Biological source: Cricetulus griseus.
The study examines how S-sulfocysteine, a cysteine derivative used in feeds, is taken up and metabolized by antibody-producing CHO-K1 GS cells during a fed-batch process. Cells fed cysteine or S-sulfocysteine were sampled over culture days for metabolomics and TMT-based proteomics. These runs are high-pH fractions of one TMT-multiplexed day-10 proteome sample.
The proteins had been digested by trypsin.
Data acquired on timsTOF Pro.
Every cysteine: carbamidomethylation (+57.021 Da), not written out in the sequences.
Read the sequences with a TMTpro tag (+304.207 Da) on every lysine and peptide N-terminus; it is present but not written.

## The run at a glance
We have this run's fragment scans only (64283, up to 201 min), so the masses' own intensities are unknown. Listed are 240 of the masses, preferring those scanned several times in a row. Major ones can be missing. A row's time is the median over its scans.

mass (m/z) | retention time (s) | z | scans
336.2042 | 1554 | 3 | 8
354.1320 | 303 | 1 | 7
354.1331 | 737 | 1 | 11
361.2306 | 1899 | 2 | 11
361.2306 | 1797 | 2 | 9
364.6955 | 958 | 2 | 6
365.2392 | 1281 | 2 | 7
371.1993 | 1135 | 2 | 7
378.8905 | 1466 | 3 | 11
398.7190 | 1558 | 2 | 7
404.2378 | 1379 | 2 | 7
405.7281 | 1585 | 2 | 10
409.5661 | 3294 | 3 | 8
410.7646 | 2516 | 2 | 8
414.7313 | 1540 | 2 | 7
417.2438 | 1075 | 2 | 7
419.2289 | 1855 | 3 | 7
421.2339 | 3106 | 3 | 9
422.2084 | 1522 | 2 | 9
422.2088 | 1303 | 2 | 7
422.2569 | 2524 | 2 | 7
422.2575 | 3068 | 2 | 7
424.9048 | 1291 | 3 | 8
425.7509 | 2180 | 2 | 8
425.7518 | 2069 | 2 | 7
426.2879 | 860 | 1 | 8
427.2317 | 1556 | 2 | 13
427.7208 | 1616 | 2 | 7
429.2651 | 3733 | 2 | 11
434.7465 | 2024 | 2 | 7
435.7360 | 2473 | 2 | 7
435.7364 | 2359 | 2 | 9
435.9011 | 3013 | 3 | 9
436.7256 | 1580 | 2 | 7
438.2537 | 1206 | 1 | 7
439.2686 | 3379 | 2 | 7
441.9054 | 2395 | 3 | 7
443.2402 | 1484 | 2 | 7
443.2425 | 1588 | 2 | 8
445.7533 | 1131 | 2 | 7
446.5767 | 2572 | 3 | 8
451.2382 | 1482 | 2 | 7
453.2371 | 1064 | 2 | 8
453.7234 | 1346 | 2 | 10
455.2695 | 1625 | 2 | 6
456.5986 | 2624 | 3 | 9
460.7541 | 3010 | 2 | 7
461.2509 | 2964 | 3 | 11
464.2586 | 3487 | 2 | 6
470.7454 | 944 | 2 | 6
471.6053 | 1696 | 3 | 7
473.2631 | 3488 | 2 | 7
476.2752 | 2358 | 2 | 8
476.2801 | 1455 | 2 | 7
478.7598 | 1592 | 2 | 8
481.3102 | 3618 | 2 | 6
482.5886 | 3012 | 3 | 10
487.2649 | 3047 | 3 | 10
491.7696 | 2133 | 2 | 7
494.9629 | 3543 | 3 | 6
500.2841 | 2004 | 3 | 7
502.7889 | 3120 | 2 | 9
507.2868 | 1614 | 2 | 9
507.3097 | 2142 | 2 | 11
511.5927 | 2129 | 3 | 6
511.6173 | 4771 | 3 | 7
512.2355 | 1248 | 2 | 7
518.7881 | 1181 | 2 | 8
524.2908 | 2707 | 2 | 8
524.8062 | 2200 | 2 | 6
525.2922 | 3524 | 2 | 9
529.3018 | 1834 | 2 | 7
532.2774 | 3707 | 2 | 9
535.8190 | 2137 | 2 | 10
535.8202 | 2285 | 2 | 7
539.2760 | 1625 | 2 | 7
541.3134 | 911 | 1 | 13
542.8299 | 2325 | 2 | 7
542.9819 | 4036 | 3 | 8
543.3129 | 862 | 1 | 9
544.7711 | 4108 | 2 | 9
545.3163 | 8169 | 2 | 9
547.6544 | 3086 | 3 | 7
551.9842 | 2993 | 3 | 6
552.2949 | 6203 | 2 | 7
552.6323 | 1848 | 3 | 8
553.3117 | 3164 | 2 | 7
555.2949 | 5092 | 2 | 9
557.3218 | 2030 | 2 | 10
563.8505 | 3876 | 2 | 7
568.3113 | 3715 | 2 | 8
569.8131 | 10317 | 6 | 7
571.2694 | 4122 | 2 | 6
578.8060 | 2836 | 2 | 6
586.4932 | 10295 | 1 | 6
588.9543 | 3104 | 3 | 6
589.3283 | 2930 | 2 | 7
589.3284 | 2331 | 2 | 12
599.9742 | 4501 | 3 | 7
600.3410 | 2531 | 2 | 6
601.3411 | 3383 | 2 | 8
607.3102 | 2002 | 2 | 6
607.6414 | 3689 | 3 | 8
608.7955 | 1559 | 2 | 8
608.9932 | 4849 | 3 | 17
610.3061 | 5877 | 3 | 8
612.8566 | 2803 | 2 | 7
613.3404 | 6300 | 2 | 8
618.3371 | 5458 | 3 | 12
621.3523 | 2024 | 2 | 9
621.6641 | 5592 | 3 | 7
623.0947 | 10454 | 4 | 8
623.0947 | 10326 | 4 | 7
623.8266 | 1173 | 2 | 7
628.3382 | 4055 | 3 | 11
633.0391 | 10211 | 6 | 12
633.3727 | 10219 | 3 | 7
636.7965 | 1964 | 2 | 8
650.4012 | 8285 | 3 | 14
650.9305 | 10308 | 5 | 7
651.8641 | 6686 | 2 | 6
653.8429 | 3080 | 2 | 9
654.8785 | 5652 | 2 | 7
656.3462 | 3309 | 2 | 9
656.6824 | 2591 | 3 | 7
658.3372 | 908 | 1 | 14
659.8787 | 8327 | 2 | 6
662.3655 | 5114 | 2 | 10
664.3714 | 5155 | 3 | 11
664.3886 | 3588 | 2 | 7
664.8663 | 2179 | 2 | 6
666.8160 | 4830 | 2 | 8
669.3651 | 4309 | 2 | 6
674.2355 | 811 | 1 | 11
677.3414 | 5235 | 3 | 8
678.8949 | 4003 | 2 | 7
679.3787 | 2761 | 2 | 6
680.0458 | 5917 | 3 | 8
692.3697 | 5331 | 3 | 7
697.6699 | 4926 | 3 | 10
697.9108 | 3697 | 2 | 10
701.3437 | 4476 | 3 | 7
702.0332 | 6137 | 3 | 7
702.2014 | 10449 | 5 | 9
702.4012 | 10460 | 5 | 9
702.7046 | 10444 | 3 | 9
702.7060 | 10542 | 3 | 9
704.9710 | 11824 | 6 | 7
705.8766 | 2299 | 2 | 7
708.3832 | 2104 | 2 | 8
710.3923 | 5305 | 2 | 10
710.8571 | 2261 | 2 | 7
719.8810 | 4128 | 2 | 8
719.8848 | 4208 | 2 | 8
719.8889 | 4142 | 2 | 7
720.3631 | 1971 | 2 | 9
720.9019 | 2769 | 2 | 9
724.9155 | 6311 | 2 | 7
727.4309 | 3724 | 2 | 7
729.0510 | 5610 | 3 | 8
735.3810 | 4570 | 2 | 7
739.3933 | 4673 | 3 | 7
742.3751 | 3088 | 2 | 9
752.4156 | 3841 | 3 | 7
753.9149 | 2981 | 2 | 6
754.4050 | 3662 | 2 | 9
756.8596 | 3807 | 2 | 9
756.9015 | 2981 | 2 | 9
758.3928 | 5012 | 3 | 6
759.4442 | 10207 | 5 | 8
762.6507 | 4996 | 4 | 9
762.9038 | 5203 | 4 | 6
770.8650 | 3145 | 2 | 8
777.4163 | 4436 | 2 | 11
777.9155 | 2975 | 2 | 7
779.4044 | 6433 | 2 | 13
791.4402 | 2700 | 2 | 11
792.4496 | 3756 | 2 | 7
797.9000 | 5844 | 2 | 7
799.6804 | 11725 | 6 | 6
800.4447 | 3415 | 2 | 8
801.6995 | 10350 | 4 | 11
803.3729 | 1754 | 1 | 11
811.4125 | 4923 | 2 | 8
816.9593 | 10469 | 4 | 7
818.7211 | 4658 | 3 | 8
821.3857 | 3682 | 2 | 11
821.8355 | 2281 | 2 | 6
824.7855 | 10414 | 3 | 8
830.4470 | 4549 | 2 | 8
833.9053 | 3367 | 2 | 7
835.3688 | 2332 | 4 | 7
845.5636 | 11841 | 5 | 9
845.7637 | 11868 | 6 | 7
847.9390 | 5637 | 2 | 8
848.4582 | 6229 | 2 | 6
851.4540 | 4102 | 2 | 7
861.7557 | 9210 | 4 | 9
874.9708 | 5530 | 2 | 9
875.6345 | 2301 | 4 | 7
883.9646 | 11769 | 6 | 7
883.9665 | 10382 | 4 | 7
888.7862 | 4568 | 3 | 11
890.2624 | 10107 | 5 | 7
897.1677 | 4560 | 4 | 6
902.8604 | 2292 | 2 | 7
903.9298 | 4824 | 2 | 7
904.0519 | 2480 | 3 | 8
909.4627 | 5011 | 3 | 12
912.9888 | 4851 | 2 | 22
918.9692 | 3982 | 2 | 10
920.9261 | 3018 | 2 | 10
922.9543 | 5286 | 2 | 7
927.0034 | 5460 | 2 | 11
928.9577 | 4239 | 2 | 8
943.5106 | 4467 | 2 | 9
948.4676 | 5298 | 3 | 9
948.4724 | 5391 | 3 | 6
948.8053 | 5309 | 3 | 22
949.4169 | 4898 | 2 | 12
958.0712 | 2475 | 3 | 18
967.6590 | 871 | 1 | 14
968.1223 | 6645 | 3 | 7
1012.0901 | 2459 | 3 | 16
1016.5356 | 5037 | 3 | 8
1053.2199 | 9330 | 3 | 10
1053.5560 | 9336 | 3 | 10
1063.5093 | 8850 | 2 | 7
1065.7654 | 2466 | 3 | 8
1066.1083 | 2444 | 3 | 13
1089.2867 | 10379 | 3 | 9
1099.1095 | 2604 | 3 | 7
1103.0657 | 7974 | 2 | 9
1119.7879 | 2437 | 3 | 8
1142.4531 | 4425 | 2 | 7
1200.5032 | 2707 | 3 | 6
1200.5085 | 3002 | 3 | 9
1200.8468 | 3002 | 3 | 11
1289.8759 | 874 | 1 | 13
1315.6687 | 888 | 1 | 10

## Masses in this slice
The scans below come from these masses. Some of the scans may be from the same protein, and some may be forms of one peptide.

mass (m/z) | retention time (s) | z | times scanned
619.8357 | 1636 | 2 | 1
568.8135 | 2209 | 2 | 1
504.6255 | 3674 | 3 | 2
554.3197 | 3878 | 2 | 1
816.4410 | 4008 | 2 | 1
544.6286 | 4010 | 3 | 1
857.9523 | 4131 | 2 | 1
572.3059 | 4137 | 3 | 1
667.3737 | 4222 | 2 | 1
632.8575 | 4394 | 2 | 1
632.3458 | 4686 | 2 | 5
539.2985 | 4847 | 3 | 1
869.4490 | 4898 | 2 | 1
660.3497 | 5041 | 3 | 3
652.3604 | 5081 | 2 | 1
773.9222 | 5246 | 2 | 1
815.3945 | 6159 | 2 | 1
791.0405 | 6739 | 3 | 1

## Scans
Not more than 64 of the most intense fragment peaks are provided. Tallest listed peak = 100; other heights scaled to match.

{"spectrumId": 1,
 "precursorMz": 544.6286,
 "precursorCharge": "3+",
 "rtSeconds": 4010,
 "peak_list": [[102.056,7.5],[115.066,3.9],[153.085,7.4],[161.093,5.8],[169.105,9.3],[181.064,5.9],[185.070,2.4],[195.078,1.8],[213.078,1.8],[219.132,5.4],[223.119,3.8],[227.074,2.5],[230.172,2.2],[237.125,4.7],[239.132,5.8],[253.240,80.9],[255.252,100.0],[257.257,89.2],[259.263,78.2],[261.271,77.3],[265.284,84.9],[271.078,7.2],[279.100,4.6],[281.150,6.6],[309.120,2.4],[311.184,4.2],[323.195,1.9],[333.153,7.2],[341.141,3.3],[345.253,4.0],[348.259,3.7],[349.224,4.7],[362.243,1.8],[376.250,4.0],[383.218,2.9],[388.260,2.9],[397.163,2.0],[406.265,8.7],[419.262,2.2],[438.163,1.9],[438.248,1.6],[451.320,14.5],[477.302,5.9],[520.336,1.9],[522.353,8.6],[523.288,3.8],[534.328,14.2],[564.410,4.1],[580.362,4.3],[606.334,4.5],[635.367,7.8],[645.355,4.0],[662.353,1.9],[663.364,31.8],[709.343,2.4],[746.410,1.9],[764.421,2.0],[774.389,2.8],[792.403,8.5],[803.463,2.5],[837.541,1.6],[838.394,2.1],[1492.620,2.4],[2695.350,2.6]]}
Fragment ions: y1 451.320, y2 564.410, b1 406.265, b2 477.302, b3 534.328, b4 663.364, b5 792.403, b4-H2O 645.355, b5-H2O 774.389, E immonium 102.056
Suggested sequence: TAGEEEM(+15.99)IK
Estimated confidence: probable

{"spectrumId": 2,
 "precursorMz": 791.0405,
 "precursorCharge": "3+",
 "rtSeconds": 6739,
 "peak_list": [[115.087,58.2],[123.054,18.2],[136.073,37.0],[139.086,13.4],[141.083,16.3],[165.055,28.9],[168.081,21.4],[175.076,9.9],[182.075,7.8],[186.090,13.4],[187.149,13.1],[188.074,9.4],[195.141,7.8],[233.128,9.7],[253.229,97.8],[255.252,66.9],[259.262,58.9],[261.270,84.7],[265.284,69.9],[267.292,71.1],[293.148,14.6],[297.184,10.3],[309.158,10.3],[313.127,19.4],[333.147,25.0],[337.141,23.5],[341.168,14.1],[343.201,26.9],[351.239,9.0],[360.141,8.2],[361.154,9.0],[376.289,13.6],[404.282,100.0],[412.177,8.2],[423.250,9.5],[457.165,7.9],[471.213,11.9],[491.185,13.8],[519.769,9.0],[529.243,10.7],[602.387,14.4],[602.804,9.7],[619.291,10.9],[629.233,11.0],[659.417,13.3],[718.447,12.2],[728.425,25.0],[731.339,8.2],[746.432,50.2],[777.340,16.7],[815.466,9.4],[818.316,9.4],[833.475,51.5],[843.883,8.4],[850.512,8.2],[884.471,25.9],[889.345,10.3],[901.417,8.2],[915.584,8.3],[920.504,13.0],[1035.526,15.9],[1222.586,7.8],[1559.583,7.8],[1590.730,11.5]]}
Fragment ions: b1 404.282, b3 602.387, b4 659.417, b5 746.432, b6 833.475, b7 920.504, b8 1035.526, b5-H2O 728.425, b6-H2O 815.466, a1 376.289, a5 718.447, Y immonium 136.073
Suggested sequence: VPTGSSSDGEEQQGGPCVLY
Estimated confidence: probable

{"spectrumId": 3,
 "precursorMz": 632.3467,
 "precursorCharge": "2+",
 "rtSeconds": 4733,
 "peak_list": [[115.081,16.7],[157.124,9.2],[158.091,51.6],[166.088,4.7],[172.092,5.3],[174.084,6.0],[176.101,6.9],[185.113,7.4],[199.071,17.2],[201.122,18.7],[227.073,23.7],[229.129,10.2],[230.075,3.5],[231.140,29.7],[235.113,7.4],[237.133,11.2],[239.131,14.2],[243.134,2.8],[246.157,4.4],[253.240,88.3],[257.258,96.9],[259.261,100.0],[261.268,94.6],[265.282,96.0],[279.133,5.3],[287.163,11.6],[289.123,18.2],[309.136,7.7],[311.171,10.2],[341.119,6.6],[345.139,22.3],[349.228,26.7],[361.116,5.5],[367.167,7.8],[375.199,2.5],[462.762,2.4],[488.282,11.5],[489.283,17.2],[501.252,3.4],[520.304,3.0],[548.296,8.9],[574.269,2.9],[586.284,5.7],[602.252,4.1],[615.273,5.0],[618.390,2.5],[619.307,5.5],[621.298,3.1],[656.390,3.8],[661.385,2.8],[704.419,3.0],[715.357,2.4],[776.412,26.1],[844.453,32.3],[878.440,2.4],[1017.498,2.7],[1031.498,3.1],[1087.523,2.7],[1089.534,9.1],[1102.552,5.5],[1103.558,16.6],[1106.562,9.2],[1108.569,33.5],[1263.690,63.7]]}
Fragment ions: y2 246.157, y3 375.199, y4 488.282, y8 844.453, b3 548.296, b4 661.385, b5 776.412, y1-NH3 158.091, y2-NH3 229.129, y5-NH3 586.284, a3 520.304, precursor 1263.690
Suggested sequence: DGALDLEAR
Estimated confidence: probable

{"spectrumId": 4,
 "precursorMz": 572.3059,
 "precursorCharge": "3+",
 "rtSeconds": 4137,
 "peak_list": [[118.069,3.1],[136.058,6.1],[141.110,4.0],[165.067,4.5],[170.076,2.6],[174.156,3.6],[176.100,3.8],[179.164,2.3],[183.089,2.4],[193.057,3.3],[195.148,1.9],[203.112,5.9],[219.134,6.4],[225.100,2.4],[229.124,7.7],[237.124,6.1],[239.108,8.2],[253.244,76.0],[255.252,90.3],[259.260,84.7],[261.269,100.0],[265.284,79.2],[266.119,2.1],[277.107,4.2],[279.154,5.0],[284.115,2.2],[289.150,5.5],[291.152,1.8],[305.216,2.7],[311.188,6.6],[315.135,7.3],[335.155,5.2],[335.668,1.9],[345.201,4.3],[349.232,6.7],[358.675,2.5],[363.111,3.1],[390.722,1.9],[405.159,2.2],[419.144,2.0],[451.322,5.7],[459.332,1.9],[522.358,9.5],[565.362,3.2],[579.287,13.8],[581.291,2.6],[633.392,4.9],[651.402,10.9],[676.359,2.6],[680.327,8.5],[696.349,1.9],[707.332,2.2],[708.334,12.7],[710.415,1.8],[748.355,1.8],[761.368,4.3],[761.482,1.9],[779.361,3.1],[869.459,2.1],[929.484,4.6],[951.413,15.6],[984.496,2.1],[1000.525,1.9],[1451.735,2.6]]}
Fragment ions: y1 451.322, y2 522.358, y3 651.402, b2 579.287, b3 708.334, b4 779.361, b6 951.413, y3-H2O 633.392, b4-H2O 761.368, a3 680.327, cleaved tag 305.216
Suggested sequence: CNEAGDIEAK
Estimated confidence: probable

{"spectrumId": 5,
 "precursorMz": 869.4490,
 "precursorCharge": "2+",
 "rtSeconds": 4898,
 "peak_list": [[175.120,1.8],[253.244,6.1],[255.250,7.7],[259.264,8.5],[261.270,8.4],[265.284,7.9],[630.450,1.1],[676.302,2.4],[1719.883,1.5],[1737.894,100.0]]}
Fragment ions: y1 175.120, y6 676.302, b3 630.450, precursor 1737.894
Suggested sequence: LLVSTEDGNENSR
Estimated confidence: probable

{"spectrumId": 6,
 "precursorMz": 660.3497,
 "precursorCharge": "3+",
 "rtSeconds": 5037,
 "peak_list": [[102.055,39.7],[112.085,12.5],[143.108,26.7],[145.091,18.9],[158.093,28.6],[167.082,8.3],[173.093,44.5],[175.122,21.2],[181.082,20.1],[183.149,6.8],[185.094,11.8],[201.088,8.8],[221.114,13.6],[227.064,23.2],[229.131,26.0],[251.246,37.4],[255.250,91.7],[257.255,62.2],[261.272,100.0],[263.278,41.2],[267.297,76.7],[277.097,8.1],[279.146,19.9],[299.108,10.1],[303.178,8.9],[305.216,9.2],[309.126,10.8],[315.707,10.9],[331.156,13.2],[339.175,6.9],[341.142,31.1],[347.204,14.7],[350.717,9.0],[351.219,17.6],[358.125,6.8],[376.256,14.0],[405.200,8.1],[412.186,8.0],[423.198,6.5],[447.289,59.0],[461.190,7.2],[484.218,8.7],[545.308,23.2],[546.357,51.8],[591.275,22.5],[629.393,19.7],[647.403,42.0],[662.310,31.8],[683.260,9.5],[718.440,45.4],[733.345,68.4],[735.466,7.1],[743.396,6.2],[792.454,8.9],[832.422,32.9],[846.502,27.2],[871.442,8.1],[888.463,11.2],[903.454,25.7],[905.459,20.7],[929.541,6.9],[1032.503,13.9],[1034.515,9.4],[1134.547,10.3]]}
Fragment ions: y1 175.122, y3 347.204, y5 591.275, y6 662.310, y7 733.345, y8 832.422, y9 903.454, y10 1032.503, b1 376.256, b2 447.289, b3 546.357, b4 647.403, b5 718.440, b6 846.502, y1-NH3 158.093, y2-NH3 229.131, b4-H2O 629.393, b7-H2O 929.541, E immonium 102.055, cleaved tag 305.216
Suggested sequence: AAVTAQTEAVAAEDTAR
Estimated confidence: secure

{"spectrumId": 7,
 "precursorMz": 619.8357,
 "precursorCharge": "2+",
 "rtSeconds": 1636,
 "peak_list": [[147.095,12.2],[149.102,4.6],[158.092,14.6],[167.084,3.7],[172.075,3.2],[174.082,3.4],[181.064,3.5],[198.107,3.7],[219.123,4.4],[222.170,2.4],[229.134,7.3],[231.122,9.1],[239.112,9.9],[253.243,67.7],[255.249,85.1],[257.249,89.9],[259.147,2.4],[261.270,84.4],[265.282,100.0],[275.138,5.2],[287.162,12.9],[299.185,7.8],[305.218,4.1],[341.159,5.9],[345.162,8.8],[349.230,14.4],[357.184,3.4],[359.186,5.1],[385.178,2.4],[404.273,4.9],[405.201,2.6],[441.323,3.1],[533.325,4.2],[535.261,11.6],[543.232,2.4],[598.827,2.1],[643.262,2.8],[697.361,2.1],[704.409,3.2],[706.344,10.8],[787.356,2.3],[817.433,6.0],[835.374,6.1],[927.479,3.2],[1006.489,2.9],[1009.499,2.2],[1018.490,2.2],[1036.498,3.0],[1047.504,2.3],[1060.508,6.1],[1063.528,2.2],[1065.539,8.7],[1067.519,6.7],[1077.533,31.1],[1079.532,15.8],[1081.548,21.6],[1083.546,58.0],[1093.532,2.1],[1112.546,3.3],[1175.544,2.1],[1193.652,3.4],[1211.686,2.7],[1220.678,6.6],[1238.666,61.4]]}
Fragment ions: y6 706.344, y7 835.374, b2 533.325, y1-NH3 158.092, y6-NH3^2+ 345.162, b5-H2O 817.433, precursor 1238.666
Suggested sequence: VEQSSQTR
Estimated confidence: probable

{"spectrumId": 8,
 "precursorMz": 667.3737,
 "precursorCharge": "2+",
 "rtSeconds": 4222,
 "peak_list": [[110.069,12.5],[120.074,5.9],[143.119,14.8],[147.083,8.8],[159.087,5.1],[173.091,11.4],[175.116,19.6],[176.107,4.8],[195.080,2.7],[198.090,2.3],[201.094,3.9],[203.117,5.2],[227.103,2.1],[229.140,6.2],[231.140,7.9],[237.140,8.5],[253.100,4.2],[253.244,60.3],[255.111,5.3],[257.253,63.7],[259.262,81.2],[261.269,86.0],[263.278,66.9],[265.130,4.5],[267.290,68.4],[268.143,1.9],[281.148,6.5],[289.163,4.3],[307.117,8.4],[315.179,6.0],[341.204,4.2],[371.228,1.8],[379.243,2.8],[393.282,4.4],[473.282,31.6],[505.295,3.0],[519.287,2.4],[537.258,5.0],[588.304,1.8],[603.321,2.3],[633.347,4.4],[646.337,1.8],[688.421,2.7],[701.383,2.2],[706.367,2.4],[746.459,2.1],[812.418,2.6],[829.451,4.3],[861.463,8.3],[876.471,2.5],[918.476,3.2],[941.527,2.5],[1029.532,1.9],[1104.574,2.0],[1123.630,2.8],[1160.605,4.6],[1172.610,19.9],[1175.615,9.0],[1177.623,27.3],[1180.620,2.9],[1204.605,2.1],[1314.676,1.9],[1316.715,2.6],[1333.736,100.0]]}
Fragment ions: y1 175.116, y4 473.282, y4^2+ 237.140, y5 588.304, y6 701.383, y7 829.451, b2 505.295, b3 633.347, b5 861.463, b6 918.476, y7-NH3 812.418, precursor 1333.736
Suggested sequence: AEQLDGLQR
Estimated confidence: probable

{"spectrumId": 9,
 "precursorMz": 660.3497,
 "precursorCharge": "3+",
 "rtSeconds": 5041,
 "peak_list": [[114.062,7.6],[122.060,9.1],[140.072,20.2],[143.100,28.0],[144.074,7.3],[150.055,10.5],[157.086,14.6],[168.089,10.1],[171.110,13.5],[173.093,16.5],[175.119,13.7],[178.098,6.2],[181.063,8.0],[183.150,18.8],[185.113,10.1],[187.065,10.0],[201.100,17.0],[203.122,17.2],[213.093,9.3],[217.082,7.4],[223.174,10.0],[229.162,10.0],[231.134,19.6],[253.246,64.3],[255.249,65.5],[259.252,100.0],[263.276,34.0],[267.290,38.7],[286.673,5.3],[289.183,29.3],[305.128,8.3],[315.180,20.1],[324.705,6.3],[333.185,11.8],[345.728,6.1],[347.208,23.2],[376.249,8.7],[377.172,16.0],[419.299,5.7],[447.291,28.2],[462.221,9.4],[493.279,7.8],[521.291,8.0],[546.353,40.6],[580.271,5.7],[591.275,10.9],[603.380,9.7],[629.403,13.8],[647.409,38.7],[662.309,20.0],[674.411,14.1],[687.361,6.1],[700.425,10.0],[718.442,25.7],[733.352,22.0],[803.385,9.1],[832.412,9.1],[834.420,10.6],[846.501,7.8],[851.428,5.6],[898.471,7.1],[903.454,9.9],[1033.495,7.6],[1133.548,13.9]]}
Same precursor as scan 6 and at about the same time. Shared peaks include that scan's b6, y1, y3, y5, y6, y7, y8 and y9.
Fragment ions: y1 175.119, y3 347.208, y5 591.275, y6 662.309, y7 733.352, y8 832.412, y9 903.454, y11 1133.548, b1 376.249, b2 447.291, b3 546.353, b4 647.409, b5 718.442, b6 846.501, b4-H2O 629.403, b5-H2O 700.425, a2 419.299
Suggested sequence: AAVTAQTEAVAAEDTAR
Estimated confidence: secure

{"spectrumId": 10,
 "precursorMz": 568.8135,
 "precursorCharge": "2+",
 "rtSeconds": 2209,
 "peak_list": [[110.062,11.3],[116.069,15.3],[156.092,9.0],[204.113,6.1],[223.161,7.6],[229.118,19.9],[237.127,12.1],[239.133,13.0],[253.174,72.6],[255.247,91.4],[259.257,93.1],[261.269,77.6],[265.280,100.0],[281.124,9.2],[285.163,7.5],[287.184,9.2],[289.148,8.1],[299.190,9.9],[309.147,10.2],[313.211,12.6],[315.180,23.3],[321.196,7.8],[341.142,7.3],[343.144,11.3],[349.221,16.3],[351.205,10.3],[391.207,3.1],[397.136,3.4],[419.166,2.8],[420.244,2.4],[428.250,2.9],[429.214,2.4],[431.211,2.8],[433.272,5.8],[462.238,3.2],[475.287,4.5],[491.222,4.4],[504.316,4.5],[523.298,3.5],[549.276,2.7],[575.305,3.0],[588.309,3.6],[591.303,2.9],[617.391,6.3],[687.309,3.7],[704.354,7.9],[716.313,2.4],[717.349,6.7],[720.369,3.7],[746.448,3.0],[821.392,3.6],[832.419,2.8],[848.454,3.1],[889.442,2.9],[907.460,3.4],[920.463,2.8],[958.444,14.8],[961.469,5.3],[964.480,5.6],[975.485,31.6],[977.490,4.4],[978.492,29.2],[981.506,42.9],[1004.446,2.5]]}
Fragment ions: y6 704.354, b1 433.272, b2 504.316, b3 617.391, b4 746.448
Suggested sequence: QAIEESR
Estimated confidence: favoured
Lower-ranked matches: QALEESR, outside chance
Mass alone cannot separate the I and L versions.

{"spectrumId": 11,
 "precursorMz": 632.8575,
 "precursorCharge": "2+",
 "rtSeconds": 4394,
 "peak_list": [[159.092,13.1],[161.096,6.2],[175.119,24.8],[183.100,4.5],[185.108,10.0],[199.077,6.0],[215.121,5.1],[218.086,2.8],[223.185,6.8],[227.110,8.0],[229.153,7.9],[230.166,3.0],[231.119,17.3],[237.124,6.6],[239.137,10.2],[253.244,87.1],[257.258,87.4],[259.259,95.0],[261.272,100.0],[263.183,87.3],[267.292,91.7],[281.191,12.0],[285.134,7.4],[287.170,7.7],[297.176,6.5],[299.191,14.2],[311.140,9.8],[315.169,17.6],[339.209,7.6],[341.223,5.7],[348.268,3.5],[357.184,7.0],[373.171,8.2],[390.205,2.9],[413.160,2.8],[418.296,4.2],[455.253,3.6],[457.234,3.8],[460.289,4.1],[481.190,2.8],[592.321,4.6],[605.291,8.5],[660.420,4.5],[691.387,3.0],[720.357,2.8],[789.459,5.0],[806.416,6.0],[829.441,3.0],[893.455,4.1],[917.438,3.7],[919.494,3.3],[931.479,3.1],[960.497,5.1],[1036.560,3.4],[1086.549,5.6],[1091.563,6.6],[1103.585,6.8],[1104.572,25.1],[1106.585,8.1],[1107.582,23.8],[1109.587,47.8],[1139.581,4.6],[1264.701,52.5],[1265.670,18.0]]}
Fragment ions: y1 175.119, y5 605.291, b1 418.296, b3 660.420, b4 789.459, precursor 1264.701
Suggested sequence: LIEEETAR
Estimated confidence: outside chance

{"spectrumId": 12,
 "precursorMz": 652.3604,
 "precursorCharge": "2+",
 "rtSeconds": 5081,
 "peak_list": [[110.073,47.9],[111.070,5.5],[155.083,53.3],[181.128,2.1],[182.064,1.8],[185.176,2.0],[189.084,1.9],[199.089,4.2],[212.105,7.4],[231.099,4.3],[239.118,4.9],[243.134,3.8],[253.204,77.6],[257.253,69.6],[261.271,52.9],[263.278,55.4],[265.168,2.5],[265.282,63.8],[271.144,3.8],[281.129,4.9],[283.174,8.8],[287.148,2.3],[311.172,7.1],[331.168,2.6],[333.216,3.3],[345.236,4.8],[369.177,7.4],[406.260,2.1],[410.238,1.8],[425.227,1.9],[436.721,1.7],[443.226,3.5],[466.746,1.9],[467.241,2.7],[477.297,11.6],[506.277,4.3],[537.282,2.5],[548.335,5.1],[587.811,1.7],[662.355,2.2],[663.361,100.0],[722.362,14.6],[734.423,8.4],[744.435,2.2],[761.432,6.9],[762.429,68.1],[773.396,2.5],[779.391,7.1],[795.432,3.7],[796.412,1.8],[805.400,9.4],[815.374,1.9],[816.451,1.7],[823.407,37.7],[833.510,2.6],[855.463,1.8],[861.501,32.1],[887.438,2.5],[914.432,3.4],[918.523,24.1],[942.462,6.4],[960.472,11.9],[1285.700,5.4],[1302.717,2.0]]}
Fragment ions: y5 443.226, b1 406.260, b2 477.297, b3 548.335, b4 663.361, b5 762.429, b6 861.501, b7 918.523, y4-NH3 369.177, int VGPG 311.172
Suggested sequence: TAADVVGPGVN
Estimated confidence: secure

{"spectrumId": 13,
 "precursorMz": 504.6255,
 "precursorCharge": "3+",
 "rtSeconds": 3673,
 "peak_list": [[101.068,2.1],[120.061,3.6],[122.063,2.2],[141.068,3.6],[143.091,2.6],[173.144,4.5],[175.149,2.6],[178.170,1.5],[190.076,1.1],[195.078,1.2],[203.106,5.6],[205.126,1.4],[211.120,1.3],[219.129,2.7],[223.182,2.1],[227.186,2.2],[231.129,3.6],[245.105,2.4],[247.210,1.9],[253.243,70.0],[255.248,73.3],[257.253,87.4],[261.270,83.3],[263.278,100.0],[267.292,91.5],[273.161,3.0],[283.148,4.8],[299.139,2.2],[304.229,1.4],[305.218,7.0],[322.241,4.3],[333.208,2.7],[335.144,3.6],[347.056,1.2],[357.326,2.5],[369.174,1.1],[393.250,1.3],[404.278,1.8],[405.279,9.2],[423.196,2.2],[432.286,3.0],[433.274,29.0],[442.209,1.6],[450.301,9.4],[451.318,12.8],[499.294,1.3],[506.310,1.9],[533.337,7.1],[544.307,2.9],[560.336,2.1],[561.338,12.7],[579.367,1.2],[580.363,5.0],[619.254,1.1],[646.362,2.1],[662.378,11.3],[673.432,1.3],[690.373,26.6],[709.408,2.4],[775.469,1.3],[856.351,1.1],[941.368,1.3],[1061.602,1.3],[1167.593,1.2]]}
Fragment ions: y1 451.318, y2 580.363, y3 709.408, b1 433.274, b2 561.338, b3 690.373, b2-NH3 544.307, a1 405.279, a2 533.337, a3 662.378
Suggested sequence: QQEIEEK
Estimated confidence: secure

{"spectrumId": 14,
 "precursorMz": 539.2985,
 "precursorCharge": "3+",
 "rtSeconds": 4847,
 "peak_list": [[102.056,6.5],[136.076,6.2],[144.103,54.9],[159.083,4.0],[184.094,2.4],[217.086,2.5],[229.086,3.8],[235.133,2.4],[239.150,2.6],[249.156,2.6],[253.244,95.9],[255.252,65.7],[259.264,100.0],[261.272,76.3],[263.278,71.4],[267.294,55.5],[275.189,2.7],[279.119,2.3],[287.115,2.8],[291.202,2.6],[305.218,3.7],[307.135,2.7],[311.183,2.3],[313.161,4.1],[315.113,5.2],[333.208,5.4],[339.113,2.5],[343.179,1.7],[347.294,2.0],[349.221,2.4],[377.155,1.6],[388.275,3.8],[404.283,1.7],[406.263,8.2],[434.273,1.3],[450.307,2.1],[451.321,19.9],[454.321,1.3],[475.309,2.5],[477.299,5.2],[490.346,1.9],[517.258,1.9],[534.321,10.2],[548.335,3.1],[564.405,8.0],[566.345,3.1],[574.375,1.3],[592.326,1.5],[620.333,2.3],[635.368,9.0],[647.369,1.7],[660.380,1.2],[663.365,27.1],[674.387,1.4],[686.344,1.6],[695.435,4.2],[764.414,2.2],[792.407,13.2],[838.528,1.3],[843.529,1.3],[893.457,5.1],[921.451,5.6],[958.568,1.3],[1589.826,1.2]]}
Relative to scan 1, the neutral mass is about 15.99 Da lighter. Recurring here: scan 1's b1, b2, b3, b4, b5, y1 and y2.
Fragment ions: y1 451.321, y2 564.405, b1 406.263, b2 477.299, b3 534.321, b4 663.365, b5 792.407, b6 921.451, a4 635.368, a5 764.414, a6 893.457, E immonium 102.056
Suggested sequence: TAGEEEMIK
Estimated confidence: probable

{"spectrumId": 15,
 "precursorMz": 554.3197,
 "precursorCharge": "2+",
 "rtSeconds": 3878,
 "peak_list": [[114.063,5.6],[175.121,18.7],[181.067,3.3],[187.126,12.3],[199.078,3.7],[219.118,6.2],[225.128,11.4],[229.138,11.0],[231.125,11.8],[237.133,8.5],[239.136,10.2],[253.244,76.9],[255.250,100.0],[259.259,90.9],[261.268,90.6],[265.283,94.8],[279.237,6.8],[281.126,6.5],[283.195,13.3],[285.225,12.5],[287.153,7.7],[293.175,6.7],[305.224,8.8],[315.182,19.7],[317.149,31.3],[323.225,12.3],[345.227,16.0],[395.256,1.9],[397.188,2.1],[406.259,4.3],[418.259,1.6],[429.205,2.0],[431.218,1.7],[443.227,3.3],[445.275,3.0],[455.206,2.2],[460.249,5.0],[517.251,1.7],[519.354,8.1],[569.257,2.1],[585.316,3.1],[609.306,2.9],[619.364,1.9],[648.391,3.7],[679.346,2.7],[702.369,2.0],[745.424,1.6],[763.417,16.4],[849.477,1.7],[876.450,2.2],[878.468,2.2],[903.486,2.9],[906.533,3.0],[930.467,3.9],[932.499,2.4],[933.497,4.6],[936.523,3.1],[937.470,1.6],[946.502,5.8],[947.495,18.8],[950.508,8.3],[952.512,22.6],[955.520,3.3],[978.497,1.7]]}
Fragment ions: y1 175.121, y3 345.227, y4 460.249, y6 702.369, b1 406.259, b2 519.354, b3 648.391, b4 763.417, y4-NH3 443.227
Suggested sequence: TLEDVAR
Estimated confidence: probable

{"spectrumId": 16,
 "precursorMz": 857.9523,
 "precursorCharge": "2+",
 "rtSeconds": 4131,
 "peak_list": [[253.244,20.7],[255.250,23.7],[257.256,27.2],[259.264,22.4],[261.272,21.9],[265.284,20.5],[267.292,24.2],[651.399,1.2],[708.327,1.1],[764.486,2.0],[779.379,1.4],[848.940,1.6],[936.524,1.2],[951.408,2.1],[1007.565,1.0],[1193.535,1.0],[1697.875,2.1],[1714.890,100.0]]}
The same neutral mass as scan 4, in a different charge state and at about the same time. Recurring here: that scan's b3, b4, b6 and y3.
Fragment ions: y3 651.399, y4 764.486, y6 936.524, y7 1007.565, b3 708.327, b4 779.379, b6 951.408, b8 1193.535, precursor-H2O^2+ 848.940, precursor 1714.890
Suggested sequence: CNEAGDIEAK
Estimated confidence: probable

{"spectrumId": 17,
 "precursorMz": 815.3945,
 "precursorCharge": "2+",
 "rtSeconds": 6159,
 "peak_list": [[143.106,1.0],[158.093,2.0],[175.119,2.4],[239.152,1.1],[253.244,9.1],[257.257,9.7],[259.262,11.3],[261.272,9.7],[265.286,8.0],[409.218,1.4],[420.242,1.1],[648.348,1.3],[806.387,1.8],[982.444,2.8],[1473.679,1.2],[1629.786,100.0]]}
Fragment ions: y1 175.119, y3 409.218, y8 982.444, b1 420.242, b3 648.348, y1-NH3 158.093, precursor-H2O^2+ 806.387, precursor 1629.786
Suggested sequence: DIDGLCQDFSR
Estimated confidence: probable

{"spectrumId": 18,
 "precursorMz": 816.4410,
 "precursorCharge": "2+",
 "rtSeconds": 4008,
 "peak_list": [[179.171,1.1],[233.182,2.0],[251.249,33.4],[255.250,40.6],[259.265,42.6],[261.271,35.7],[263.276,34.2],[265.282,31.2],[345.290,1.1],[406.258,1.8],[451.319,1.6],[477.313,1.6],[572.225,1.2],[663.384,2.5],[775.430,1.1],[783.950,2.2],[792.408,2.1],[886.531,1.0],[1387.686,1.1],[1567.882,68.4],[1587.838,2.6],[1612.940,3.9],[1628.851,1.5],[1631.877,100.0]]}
Same neutral mass as scan 1, at another charge and at about the same time. The peaks in common include scan 1's b1, b5 and y1.
Fragment ions: y1 451.319, b1 406.258, b5 792.408, precursor 1631.877
Suggested sequence: TAGEEEM(+15.99)IK
Estimated confidence: probable

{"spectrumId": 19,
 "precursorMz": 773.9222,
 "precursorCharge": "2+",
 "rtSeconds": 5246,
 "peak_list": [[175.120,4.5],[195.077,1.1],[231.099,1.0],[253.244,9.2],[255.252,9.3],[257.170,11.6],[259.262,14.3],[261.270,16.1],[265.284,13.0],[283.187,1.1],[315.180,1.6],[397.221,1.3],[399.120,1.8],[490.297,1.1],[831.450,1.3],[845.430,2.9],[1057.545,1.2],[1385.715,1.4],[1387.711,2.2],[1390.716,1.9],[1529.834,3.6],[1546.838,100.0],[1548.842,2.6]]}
Fragment ions: y1 175.120, y7 831.450, y9 1057.545, b2 490.297, b5 845.430, precursor 1546.838
Suggested sequence: ANPEEVTEVVR
Estimated confidence: probable

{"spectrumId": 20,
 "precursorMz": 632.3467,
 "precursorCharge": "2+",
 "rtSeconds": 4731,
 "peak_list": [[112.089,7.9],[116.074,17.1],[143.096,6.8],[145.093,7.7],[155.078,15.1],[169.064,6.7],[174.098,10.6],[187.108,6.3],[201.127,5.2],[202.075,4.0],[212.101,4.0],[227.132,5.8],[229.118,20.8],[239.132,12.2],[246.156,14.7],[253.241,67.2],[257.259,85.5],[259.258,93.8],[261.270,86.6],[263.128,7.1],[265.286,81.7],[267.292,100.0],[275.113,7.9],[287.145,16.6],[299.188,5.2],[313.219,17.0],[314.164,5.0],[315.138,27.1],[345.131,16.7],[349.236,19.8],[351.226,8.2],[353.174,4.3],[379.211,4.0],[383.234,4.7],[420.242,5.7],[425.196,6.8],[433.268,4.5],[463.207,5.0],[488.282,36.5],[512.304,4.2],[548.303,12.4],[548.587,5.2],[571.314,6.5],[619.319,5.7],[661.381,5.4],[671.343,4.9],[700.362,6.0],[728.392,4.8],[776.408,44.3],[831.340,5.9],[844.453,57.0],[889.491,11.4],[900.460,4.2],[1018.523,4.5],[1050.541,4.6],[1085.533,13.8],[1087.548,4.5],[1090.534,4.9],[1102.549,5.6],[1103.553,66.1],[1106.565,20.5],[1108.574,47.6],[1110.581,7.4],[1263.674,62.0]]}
The same precursor as scan 3 and at about the same time. Shared peaks include that scan's b3, b4, b5, y2, y4 and y8.
Fragment ions: y2 246.156, y4 488.282, y8 844.453, b1 420.242, b3 548.303, b4 661.381, b5 776.408, b6 889.491, b7 1018.523
Suggested sequence: DGALDLEAR
Estimated confidence: probable

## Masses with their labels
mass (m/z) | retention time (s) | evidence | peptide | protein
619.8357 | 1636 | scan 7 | VEQSSQTR | Otud4
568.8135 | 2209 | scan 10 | QAIEESR (I or L uncertain) | Otud4
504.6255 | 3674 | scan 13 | QQEIEEK | Arglu1
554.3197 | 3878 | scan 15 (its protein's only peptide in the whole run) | TLEDVAR | Coiled-coil domain-containing protein 8-like (A0A9J7H4E0) (rests on one peptide)
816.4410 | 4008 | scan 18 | TAGEEEM(+15.99)IK | Frg1
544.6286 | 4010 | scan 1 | TAGEEEM(+15.99)IK | Frg1
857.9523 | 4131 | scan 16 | CNEAGDIEAK | Frg1
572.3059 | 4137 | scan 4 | CNEAGDIEAK | Frg1
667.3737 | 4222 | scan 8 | AEQLDGLQR | Helz2
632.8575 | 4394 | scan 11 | LIEEETAR (only a guess) | Arglu1, if the peptide is right
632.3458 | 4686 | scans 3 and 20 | DGALDLEAR | Helz2
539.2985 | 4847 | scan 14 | TAGEEEMIK | Frg1
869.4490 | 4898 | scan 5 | LLVSTEDGNENSR | Helz2
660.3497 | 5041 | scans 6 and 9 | AAVTAQTEAVAAEDTAR | Helz2
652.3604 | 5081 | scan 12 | TAADVVGPGVN | Otud4
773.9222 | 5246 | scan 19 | ANPEEVTEVVR | Helz2
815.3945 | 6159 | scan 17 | DIDGLCQDFSR | Helz2
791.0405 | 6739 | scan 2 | VPTGSSSDGEEQQGGPCVLY | Helz2

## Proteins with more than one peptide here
- Scans 1, 4, 14, 16 and 18: 2 peptides of Protein FRG1 (Frg1, A0A3L7IJ78). These scans cover residues 159-168 and 171-179 of its 258 residues.
- Scans 2, 3, 5, 6, 8, 9, 17, 19 and 20: 7 peptides of 3'-5' exoribonuclease HELZ2 (Helz2, A0A9J7G412). These scans cover residues 252-260, 1248-1264, 1619-1627, 1937-1947, 2463-2482 and 2744-2767 of its 2914 residues.
- Scans 7, 10 and 12: 3 peptides of OTU domain-containing protein 4 (Otud4, A0A8C2QDI9). These scans cover residues 449-455, 930-937 and 993-1003 of its 1106 residues.